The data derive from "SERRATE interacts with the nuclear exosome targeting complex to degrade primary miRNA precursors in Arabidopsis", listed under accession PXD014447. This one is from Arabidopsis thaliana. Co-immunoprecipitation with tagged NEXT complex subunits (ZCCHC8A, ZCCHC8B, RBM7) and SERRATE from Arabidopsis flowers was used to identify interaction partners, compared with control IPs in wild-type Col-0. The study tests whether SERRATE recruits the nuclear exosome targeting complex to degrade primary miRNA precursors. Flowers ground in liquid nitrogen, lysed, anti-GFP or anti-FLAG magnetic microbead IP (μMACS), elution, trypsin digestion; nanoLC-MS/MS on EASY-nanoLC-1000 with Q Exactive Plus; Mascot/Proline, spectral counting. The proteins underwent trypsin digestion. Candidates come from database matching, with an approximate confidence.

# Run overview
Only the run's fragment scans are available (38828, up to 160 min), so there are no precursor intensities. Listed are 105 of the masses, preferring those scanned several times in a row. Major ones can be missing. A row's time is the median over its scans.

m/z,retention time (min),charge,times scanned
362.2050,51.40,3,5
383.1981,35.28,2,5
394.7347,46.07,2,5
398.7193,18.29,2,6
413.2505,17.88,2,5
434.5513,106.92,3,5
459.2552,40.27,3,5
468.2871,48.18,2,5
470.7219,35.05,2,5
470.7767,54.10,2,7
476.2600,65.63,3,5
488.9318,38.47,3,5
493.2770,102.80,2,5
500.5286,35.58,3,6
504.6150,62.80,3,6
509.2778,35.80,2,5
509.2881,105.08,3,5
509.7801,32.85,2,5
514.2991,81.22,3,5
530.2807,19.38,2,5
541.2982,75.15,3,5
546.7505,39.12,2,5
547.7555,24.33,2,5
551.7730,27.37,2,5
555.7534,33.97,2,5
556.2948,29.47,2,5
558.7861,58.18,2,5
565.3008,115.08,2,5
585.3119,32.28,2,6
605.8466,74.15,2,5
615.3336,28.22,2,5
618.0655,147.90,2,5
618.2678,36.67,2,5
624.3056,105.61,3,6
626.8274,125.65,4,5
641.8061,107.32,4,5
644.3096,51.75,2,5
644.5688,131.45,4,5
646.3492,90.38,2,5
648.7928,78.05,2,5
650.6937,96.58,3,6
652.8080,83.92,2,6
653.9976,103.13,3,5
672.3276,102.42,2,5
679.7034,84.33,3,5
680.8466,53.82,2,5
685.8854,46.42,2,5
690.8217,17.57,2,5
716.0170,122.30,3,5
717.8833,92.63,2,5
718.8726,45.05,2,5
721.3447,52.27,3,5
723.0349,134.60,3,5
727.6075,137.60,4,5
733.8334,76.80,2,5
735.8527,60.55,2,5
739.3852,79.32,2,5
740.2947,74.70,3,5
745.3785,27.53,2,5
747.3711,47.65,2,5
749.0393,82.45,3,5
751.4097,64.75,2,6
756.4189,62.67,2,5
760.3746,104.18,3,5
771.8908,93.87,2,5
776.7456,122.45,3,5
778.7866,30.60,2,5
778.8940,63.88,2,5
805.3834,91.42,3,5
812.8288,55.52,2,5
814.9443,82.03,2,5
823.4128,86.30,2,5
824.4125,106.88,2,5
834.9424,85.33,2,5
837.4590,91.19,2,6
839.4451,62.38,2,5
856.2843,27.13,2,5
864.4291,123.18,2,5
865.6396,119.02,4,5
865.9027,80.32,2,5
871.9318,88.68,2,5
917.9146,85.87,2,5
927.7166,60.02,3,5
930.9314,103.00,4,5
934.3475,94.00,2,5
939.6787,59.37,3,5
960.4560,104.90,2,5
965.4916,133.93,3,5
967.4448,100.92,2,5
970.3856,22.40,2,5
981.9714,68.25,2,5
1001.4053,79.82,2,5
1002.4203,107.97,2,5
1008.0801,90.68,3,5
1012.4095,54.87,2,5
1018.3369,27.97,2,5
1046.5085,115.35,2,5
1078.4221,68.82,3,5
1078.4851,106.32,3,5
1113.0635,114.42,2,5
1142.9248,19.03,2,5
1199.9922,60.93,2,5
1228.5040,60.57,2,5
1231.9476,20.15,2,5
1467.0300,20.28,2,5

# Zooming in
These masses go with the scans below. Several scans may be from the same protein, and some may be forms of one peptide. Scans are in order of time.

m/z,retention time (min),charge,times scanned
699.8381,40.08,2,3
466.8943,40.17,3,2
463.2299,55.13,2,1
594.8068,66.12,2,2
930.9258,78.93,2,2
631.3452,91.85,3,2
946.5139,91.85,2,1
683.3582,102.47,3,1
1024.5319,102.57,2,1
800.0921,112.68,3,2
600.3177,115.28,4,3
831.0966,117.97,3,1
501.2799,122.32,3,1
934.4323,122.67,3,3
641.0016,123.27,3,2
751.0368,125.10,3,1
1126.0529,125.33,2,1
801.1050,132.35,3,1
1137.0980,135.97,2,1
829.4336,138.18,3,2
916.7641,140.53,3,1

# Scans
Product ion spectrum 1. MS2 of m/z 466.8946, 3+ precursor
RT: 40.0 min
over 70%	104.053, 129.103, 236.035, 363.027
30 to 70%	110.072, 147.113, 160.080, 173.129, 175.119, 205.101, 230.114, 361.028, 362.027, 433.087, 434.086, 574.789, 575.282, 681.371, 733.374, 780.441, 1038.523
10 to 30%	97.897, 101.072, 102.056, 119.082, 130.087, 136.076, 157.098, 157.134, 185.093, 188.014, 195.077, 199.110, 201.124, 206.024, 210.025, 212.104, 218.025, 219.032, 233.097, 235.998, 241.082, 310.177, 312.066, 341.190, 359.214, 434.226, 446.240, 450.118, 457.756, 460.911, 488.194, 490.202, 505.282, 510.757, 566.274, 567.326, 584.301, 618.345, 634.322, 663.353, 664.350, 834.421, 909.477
Match: MTQEEVNTYRK - 0.99
Source protein: DEAD-box ATP-dependent RNA helicase 42 (RH42, Q8H0U8)
Peak assignments:
129.10 → y1-H2O
104.05 → Imm-M
681.37 → y5
575.28 → y9-NH3++
574.79 → y9-H2O++
147.11 → y1
1038.52 → y8
205.10 → a2
780.44 → y6
567.33 → y4
136.08 → Imm-Y
634.32 → y10++
130.09 → y1-NH3
909.48 → y7
101.07 → Imm-Q
664.35 → y5-NH3
233.10 → b2
663.35 → y5-H2O
102.06 → Imm-E
446.24 → y7-H2O++
490.20 → b4
341.19 → y5++
510.76 → y8-H2O++

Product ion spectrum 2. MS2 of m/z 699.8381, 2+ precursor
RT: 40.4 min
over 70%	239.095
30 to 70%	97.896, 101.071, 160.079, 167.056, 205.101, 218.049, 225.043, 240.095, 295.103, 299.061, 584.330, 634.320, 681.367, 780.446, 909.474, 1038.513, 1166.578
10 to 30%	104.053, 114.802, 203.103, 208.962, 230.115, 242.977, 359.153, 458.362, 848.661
Same neutral mass as scan 1, in a different charge state and at about the same time. Shared peaks include that scan's y5, y6, y7, y8 and y10++.
Match: MTQEEVNTYRK - 0.99
Source protein: DEAD-box ATP-dependent RNA helicase 42 (RH42, Q8H0U8)
Peak assignments:
1038.51 → y8
909.47 → y7
681.37 → y5
101.07 → Imm-Q
1166.58 → y9
780.45 → y6
205.10 → a2
634.32 → y10++
104.05 → Imm-M
359.15 → internal TQE

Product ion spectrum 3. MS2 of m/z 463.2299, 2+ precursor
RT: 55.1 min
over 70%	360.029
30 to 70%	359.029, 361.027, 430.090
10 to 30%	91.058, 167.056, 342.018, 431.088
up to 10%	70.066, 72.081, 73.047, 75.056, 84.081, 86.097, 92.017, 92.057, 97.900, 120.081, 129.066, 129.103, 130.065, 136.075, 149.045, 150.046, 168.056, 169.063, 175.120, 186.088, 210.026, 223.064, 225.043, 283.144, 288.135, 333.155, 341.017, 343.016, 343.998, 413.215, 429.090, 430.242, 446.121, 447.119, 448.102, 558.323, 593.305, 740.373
Match: GQFYPTGR - 0.90
Source protein: DEAD-box ATP-dependent RNA helicase 42 (RH42, Q8H0U8)
Peak assignments:
186.09 → b2
430.24 → y4
740.37 → y6
169.06 → b2-NH3
593.31 → y5
136.08 → Imm-Y
175.12 → y1
70.07 → Imm-P
333.16 → b3
120.08 → Imm-F
413.22 → y4-NH3

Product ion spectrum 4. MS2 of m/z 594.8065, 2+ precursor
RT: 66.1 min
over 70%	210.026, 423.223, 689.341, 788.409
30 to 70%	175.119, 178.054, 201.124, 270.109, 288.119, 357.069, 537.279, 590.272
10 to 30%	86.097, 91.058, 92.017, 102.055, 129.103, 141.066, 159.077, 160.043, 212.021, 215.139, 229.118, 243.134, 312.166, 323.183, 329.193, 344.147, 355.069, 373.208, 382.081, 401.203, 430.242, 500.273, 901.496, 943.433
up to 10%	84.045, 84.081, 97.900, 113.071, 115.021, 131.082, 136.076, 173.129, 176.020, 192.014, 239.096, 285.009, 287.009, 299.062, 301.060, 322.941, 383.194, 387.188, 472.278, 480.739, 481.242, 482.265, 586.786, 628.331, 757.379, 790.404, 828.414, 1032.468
Match: GTEIVVC(cam)TPGR - 0.99
Source protein: DEAD-box ATP-dependent RNA helicase 42 (RH42, Q8H0U8) (or a close relative)
Peak assignments:
689.34 → y6
788.41 → y7
270.11 → b3-H2O
288.12 → b3
590.27 → y5
175.12 → y1
86.10 → Imm-L/I
141.07 → b2-H2O
102.06 → Imm-E
329.19 → y3
159.08 → b2
401.20 → b4
430.24 → y4
901.50 → y8
215.14 → internal EI-CO
373.21 → a4
312.17 → y3-NH3
243.13 → internal EI
500.27 → b5
131.08 → a2
482.27 → b5-H2O
472.28 → a5
383.19 → b4-H2O
84.05 → Imm-E-H2O

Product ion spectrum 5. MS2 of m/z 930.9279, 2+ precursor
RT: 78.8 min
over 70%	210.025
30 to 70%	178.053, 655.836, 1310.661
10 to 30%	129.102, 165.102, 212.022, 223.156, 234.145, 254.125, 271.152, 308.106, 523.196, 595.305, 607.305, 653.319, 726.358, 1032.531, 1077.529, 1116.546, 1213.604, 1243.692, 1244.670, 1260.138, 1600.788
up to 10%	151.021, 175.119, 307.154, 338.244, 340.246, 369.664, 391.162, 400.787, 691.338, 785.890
Match: FC(cam)N(deam)GAPPPAVNDGTLDSK - 0.85
Source protein: DEAD-box ATP-dependent RNA helicase 42 (RH42, Q8H0U8)
Peak assignments:
1310.66 → y13
655.84 → y13++
607.31 → y12++
1116.55 → y11
308.11 → b2
1213.60 → y12
234.15 → y2
129.10 → y1-H2O

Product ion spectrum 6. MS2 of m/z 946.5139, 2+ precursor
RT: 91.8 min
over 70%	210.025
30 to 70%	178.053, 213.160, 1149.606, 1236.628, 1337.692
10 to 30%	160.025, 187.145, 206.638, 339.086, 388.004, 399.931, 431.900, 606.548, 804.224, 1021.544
Match: VLVDKTSGASYNALGLAGR - 0.90
Source protein: Protein EXORDIUM-like 4 (EXL4, Q9FY71)
Peak assignments:
1337.69 → y14
1236.63 → y13
213.16 → b2
1149.61 → y12
1021.54 → y10

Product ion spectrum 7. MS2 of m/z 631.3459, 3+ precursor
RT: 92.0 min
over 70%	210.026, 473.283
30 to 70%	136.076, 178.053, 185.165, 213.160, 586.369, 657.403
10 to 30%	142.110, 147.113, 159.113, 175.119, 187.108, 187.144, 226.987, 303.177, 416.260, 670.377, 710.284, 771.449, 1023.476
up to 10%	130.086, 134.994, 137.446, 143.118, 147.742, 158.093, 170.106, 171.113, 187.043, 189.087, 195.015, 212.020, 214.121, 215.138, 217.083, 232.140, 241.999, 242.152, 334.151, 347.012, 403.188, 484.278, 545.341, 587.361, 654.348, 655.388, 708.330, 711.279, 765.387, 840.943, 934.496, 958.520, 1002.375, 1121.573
Match: VLVDKTSGASYNALGLAGR - 0.99
Source protein: Protein EXORDIUM-like 4 (EXL4, Q9FY71)
Peak assignments:
473.28 → y5
586.37 → y6
185.17 → a2
213.16 → b2
136.08 → Imm-Y
657.40 → y7
771.45 → y8
303.18 → y3
416.26 → y4
175.12 → y1
143.12 → internal LG-CO
958.52 → b10
158.09 → y1-NH3
934.50 → y9
232.14 → y2
1121.57 → b11
242.15 → internal ALG
171.11 → internal LG
189.09 → internal TS

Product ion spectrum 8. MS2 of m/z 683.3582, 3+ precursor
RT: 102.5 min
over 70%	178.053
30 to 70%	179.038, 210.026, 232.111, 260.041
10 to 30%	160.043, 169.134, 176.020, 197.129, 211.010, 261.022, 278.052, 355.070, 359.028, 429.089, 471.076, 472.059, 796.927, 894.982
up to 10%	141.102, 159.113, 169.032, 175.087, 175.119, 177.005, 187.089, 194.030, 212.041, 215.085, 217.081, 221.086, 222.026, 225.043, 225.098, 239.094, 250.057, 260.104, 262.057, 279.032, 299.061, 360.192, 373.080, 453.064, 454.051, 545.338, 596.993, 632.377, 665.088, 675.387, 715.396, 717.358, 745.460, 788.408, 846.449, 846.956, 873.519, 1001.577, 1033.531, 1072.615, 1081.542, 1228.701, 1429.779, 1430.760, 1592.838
Match: C(cam)VPVYGGSGVAQQISELKR - 0.99
Source protein: DEAD-box ATP-dependent RNA helicase 42 (RH42, Q8H0U8) (or a close relative)
Peak assignments:
232.11 → a2
894.98 → y17++
796.93 → y15++
1072.62 → y9
632.38 → y5
260.10 → b2
873.52 → y7
715.40 → y14++
175.12 → y1
1001.58 → y8
1429.78 → y14
596.99 → y17+++
745.46 → y6
1592.84 → y15
1228.70 → y11
788.41 → y15-NH3++
846.96 → y16++ isotope
545.34 → y4
846.45 → y16++

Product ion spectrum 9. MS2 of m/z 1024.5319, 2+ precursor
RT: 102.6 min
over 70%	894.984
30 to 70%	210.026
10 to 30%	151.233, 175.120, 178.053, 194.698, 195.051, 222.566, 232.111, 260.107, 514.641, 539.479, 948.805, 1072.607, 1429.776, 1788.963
The same neutral mass as scan 8, at another charge and at about the same time. Shared peaks include scan 8's b2, y1, y9, y14 and y17++.
Match: C(cam)VPVYGGSGVAQQISELKR - 0.60
Source protein: DEAD-box ATP-dependent RNA helicase 42 (RH42, Q8H0U8) (or a close relative), if the peptide is right
Peak assignments:
894.98 → y17++
1429.78 → y14
232.11 → a2
1788.96 → y17
1072.61 → y9
175.12 → y1
260.11 → b2

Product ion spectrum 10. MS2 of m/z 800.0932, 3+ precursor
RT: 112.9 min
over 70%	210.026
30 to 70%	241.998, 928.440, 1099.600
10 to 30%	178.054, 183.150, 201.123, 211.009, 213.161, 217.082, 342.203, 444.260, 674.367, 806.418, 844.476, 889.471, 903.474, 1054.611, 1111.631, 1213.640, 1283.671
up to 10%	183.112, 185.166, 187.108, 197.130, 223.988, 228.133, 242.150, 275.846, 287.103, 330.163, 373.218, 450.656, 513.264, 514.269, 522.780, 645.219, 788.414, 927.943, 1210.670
Match: HIKDQPPVEAGDGPIGLVMAPTR - 0.90
Source protein: DEAD-box ATP-dependent RNA helicase 42 (RH42, Q8H0U8) (or a close relative)
Peak assignments:
844.48 → y8
674.37 → y6
903.47 → b18-H2O++
1283.67 → y13
1054.61 → y10
1111.63 → y11
444.26 → y4
806.42 → b16++
373.22 → y3
522.78 → b9++
514.27 → b9-NH3++

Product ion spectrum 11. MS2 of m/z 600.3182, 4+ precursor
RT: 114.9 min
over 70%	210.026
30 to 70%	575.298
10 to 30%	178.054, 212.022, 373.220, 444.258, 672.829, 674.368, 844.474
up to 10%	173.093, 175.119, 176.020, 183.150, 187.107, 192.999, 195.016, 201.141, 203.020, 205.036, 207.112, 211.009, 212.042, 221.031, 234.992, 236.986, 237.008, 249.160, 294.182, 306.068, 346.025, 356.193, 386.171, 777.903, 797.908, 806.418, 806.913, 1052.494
The same neutral mass as scan 10, in a different charge state, but 2 min later. Shared peaks include that scan's b16++, y3, y4, y6 and y8.
Match: HIKDQPPVEAGDGPIGLVMAPTR - 0.90
Source protein: DEAD-box ATP-dependent RNA helicase 42 (RH42, Q8H0U8) (or a close relative)
Peak assignments:
575.30 → y5
444.26 → y4
674.37 → y6
672.83 → b13++
844.47 → y8
373.22 → y3
806.91 → b16++ isotope
806.42 → b16++
797.91 → b16-NH3++
777.90 → b15++
175.12 → y1
356.19 → y3-NH3
294.18 → internal PPV

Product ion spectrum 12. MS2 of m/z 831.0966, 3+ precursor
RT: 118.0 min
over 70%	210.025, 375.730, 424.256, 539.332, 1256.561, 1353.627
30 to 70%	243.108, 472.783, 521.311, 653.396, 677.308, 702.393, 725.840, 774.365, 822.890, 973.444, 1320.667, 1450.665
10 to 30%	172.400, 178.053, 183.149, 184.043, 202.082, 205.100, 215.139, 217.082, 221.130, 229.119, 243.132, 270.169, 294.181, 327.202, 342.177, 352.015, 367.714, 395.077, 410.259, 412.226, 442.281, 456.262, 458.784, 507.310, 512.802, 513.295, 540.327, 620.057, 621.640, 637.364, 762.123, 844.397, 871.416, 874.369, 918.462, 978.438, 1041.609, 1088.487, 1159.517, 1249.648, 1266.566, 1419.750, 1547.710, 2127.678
Match: LKSNPLPPPPPPPADGSGMEFAFK - 0.90
Source protein: RNA-binding motif protein 25 (RBM25, Q8VY15)
Peak assignments:
1353.63 → y13
375.73 → b7++
1256.56 → y12
424.26 → b8++
1450.67 → y14
774.37 → y15++
472.78 → b9++
677.31 → y13++
653.40 → b6
973.44 → y9
822.89 → y16++
725.84 → y14++
521.31 → b10++
1547.71 → y15
327.20 → b6++
294.18 → y2
1159.52 → y11
871.42 → y17++
1041.61 → b10
512.80 → b10-NH3++
202.08 → internal SN

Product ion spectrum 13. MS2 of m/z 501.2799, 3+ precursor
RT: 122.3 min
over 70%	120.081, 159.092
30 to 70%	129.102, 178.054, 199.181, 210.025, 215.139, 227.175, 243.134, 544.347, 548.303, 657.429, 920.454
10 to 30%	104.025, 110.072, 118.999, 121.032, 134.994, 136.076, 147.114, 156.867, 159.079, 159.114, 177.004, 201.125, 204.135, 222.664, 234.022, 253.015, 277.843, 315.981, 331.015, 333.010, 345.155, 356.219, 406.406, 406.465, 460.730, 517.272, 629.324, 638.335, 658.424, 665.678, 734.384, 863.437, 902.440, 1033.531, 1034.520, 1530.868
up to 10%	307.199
Match: LLELLGEWSEKGK - 0.99
Source protein: DEAD-box ATP-dependent RNA helicase 42 (RH42, Q8H0U8)
Peak assignments:
159.09 → Imm-W
199.18 → a2
920.45 → y8
129.10 → y1-H2O
227.18 → b2
548.30 → y5
147.11 → y1
734.38 → y6
204.14 → y2
356.22 → b3
638.34 → y11++
1033.53 → y9
629.32 → y11-H2O++
460.73 → y8++
517.27 → y9++
863.44 → y7
902.44 → y8-H2O

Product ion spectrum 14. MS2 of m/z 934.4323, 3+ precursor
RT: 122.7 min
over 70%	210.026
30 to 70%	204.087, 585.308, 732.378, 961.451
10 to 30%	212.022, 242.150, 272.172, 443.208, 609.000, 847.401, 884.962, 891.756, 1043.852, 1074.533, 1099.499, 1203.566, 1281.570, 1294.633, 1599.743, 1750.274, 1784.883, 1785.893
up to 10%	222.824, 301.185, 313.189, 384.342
Match: IQADAMPEHYEAELEINDFPQNAR - 0.90
Source protein: DEAD-box ATP-dependent RNA helicase 42 (RH42, Q8H0U8)
Peak assignments:
585.31 → y5
961.45 → y8
732.38 → y6
242.15 → b2
1203.57 → y10
1074.53 → y9
847.40 → y7
313.19 → b3

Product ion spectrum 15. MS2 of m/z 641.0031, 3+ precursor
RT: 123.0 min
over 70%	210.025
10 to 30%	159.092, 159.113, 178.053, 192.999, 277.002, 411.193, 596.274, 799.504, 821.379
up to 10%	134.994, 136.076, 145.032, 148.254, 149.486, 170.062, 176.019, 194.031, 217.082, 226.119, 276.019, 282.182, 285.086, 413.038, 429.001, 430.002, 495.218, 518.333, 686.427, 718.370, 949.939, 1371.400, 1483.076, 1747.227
Match: KYLLPALWDPQTSTC(cam)K - 0.90
Source protein: Protein EXORDIUM-like 4 (EXL4, Q9FY71)
Peak assignments:
159.09 → Imm-W
411.19 → y7++
821.38 → y7
799.50 → b7
596.27 → y5
518.33 → b4
686.43 → b6
495.22 → y4
136.08 → Imm-Y
282.18 → internal LPA

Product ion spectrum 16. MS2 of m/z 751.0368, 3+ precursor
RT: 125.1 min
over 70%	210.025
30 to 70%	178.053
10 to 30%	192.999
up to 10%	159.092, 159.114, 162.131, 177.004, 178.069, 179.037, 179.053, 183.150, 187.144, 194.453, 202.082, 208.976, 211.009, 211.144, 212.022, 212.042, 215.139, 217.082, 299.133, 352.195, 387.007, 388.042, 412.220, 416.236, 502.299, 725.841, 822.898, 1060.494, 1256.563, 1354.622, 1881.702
Match: SNPLPPPPPPPADGSGMEFAFK picked at isotope +1 - 0.90
Source protein: RNA-binding motif protein 25 (RBM25, Q8VY15)
Peak assignments:
202.08 → b2
725.84 → y14++
1256.56 → y12
299.13 → b3
822.90 → y16++
412.22 → b4

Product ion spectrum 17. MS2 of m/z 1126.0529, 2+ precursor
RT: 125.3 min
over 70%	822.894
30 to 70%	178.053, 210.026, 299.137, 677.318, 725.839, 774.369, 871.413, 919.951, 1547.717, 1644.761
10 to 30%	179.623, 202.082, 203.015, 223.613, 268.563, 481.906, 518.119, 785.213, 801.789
Match: SNPLPPPPPPPADGSGMEFAFK picked at isotope +1 - 0.90
Source protein: RNA-binding motif protein 25 (RBM25, Q8VY15)
Peak assignments:
822.89 → y16++
774.37 → y15++
1644.76 → y16
919.95 → y18++
725.84 → y14++
677.32 → y13++
1547.72 → y15
871.41 → y17++
299.14 → b3
202.08 → b2

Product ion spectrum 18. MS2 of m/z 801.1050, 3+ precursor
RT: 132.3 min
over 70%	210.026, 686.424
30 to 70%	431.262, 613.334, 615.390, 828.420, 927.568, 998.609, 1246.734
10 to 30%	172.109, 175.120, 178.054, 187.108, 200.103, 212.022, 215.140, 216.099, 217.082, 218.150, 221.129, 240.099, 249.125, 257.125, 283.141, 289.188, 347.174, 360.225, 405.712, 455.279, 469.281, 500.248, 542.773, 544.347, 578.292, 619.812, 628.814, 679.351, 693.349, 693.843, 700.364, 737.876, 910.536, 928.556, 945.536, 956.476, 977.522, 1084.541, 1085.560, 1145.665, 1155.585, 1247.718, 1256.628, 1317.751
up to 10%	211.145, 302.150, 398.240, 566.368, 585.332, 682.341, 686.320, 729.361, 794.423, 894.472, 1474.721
Match: KAGGGEISQQQATFAQIAAIAAAAK - 0.90
Source protein: DEAD-box ATP-dependent RNA helicase 42 (RH42, Q8H0U8)
Peak assignments:
686.42 → y8
998.61 → y11
927.57 → y10
613.33 → b7
615.39 → y7
431.26 → y5
828.42 → b9
1246.73 → y13
1145.67 → y12
956.48 → b10
619.81 → b13-H2O++
700.36 → b8
172.11 → internal QA-CO
289.19 → y3
500.25 → b6
360.23 → y4
1256.63 → b13
628.81 → b13++
1155.59 → b12
257.13 → internal QQ
910.54 → y10-NH3
542.77 → b11++
1084.54 → b11
1317.75 → y14
578.29 → b12++
200.10 → internal QA
216.10 → internal SQ
218.15 → y2
977.52 → b20-NH3++
544.35 → y6
737.88 → b15++
249.13 → internal TF
693.84 → b14-NH3++
221.13 → internal TF-CO
347.17 → internal FAQ
693.35 → b14-H2O++
405.71 → b9-H2O++
682.34 → b8-H2O
729.36 → b15-NH3++
1474.72 → b15

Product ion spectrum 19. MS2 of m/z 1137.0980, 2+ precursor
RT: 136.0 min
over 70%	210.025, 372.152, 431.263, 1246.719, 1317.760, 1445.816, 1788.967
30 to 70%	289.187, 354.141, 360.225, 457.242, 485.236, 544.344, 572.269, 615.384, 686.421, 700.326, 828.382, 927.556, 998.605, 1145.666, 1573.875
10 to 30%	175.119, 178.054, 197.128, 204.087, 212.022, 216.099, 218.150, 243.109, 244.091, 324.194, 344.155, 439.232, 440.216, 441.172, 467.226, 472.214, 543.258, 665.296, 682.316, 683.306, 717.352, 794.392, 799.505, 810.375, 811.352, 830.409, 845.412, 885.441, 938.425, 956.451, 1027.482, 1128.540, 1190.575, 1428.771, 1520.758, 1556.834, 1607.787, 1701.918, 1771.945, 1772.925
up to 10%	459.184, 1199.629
Against scan 18, this peptide measures about 128.11 Da lighter. The peaks in common include that scan's y6, y7, y8, y10, y11, y12, y13 and y14. Moved by the same mass: scan 18's b10 to 828.38 (b9 here), b12 to 1027.48 (b11 here), b13 to 1128.54 (b12 here).
Match: AGGGEISQQQATFAQIAAIAAAAK - 0.99
Source protein: DEAD-box ATP-dependent RNA helicase 42 (RH42, Q8H0U8)
Peak assignments:
1246.72 → y13
431.26 → y5
372.15 → b5
1317.76 → y14
1788.97 → y18
1445.82 → y15
686.42 → y8
998.61 → y11
457.24 → a6
485.24 → b6
1573.88 → y16
1145.67 → y12
360.23 → y4
544.34 → y6
289.19 → y3
828.38 → b9
927.56 → y10
354.14 → b5-H2O
700.33 → b8
572.27 → b7
615.38 → y7
344.16 → a5
1556.83 → y16-NH3
1027.48 → b11
799.51 → y9
956.45 → b10
1701.92 → y17
1771.95 → y18-NH3
216.10 → internal SQ
810.38 → b9-H2O
467.23 → b6-H2O
683.31 → b8-NH3
243.11 → b4
218.15 → y2
244.09 → internal GGE
938.43 → b10-H2O
811.35 → b9-NH3
472.21 → internal SQQQ
1128.54 → b12
682.32 → b8-H2O

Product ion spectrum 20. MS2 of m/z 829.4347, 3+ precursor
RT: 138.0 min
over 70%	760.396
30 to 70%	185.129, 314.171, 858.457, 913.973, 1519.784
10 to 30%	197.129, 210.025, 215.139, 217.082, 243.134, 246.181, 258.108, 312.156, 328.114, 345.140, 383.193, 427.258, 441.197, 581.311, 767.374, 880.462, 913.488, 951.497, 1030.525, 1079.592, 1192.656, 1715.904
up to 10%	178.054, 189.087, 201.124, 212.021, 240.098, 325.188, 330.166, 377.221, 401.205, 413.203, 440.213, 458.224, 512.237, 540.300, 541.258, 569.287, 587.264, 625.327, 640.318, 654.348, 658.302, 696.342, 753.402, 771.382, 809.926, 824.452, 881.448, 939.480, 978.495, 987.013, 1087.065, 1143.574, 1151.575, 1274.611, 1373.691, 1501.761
Match: ALELSEQPVPDDLKALADGFMVK - 0.99
Source protein: DEAD-box ATP-dependent RNA helicase 42 (RH42, Q8H0U8)
Peak assignments:
760.40 → y14++
1519.78 → y14
185.13 → b2
314.17 → b3
858.46 → y16++
913.97 → y17-NH3++
951.50 → y9
1030.53 → y19++
581.31 → y5
328.11 → internal PDD
243.13 → internal LE
767.37 → y7
913.49 → y17-H2O++
880.46 → y8
1715.90 → y16
345.14 → internal SEQ
441.20 → internal PDDL
215.14 → internal LE-CO
312.16 → internal VPD
1079.59 → y10
246.18 → y2
427.26 → b4
258.11 → internal EQ
197.13 → internal PV
217.08 → internal SE
1087.07 → y20++
325.19 → internal QPV
696.34 → y6
458.22 → internal LSEQ
809.93 → y15++
1151.58 → y21++
654.35 → y12++
201.12 → internal LS
377.22 → y3
240.10 → internal EQ-H2O
540.30 → y10++
330.17 → internal ELS
189.09 → internal SE-CO
987.01 → y18++
978.50 → y18-NH3++
625.33 → b6-H2O
1501.76 → y14-H2O
771.38 → b7

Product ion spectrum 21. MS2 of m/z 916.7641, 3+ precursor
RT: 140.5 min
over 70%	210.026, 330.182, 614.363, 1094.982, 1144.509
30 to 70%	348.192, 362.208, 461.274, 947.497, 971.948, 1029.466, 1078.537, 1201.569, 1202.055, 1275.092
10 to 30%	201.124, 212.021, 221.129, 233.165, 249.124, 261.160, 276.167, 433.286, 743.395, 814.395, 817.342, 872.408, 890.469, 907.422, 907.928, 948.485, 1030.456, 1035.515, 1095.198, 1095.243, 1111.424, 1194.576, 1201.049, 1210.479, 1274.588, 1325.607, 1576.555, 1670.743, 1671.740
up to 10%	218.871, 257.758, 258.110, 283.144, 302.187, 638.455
Match: VTFLVMDEADRMFDMGFEPQITR - 0.99
Source protein: DEAD-box ATP-dependent RNA helicase 42 (RH42, Q8H0U8)
Peak assignments:
1094.98 → y18++
614.36 → y5
330.18 → b3-H2O
1144.51 → y19++
1275.09 → y21++ isotope
461.27 → b4
1078.54 → y9
1029.47 → y17++
971.95 → y16++
947.50 → y8
362.21 → internal TFL
348.19 → b3
814.40 → y13++
201.12 → b2
261.16 → internal FL
233.17 → internal FL-CO
1274.59 → y21++
743.40 → y6
1201.05 → y20++
907.93 → y15++ isotope
890.47 → y7
1671.74 → b14 isotope
1670.74 → b14
221.13 → internal TF-CO
249.12 → internal TF
276.17 → y2
907.42 → y15++

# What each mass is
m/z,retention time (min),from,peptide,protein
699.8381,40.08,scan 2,MTQEEVNTYRK,RH42
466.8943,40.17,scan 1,MTQEEVNTYRK,RH42
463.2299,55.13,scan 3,GQFYPTGR,RH42
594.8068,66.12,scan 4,GTEIVVC(cam)TPGR,RH42 (or a close relative)
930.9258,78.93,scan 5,FC(cam)N(deam)GAPPPAVNDGTLDSK,RH42
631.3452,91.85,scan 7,VLVDKTSGASYNALGLAGR,EXL4
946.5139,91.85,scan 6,VLVDKTSGASYNALGLAGR,EXL4
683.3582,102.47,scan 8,C(cam)VPVYGGSGVAQQISELKR,RH42 (or a close relative)
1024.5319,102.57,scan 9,C(cam)VPVYGGSGVAQQISELKR (uncertain),"RH42 (or a close relative), if the peptide is right"
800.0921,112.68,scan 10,HIKDQPPVEAGDGPIGLVMAPTR,RH42 (or a close relative)
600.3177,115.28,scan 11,HIKDQPPVEAGDGPIGLVMAPTR,RH42 (or a close relative)
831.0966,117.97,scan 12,LKSNPLPPPPPPPADGSGMEFAFK,RBM25
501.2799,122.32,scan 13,LLELLGEWSEKGK,RH42
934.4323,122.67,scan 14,IQADAMPEHYEAELEINDFPQNAR,RH42
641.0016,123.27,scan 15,KYLLPALWDPQTSTC(cam)K,EXL4
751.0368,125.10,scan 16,SNPLPPPPPPPADGSGMEFAFK picked at isotope +1,RBM25
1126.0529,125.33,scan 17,SNPLPPPPPPPADGSGMEFAFK picked at isotope +1,RBM25
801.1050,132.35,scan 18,KAGGGEISQQQATFAQIAAIAAAAK,RH42
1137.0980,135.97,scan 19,AGGGEISQQQATFAQIAAIAAAAK,RH42
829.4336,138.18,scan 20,ALELSEQPVPDDLKALADGFMVK,RH42
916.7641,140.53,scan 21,VTFLVMDEADRMFDMGFEPQITR,RH42

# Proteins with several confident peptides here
- Scans 1, 2, 3, 4, 5, 8, 10, 11, 13, 14, 18, 19, 20 and 21: 12 peptides of DEAD-box ATP-dependent RNA helicase 42 (RH42, Q8H0U8). These scans cover residues 398-415, 503-513, 590-612, 633-662, 680-702, 766-778, 894-916, 973-997, 1058-1081 and 1105-1112 of its 1166 residues. 3 of the peptides could also come from a close relative. Scan 9 may belong here too.
- Scans 6, 7 and 15: 2 peptides of Protein EXORDIUM-like 4 (EXL4, Q9FY71). These scans cover residues 241-275 of its 278 residues.
- Scans 12, 16 and 17: 2 peptides of RNA-binding motif protein 25 (RBM25, Q8VY15). These scans cover residues 371-394 of its 899 residues.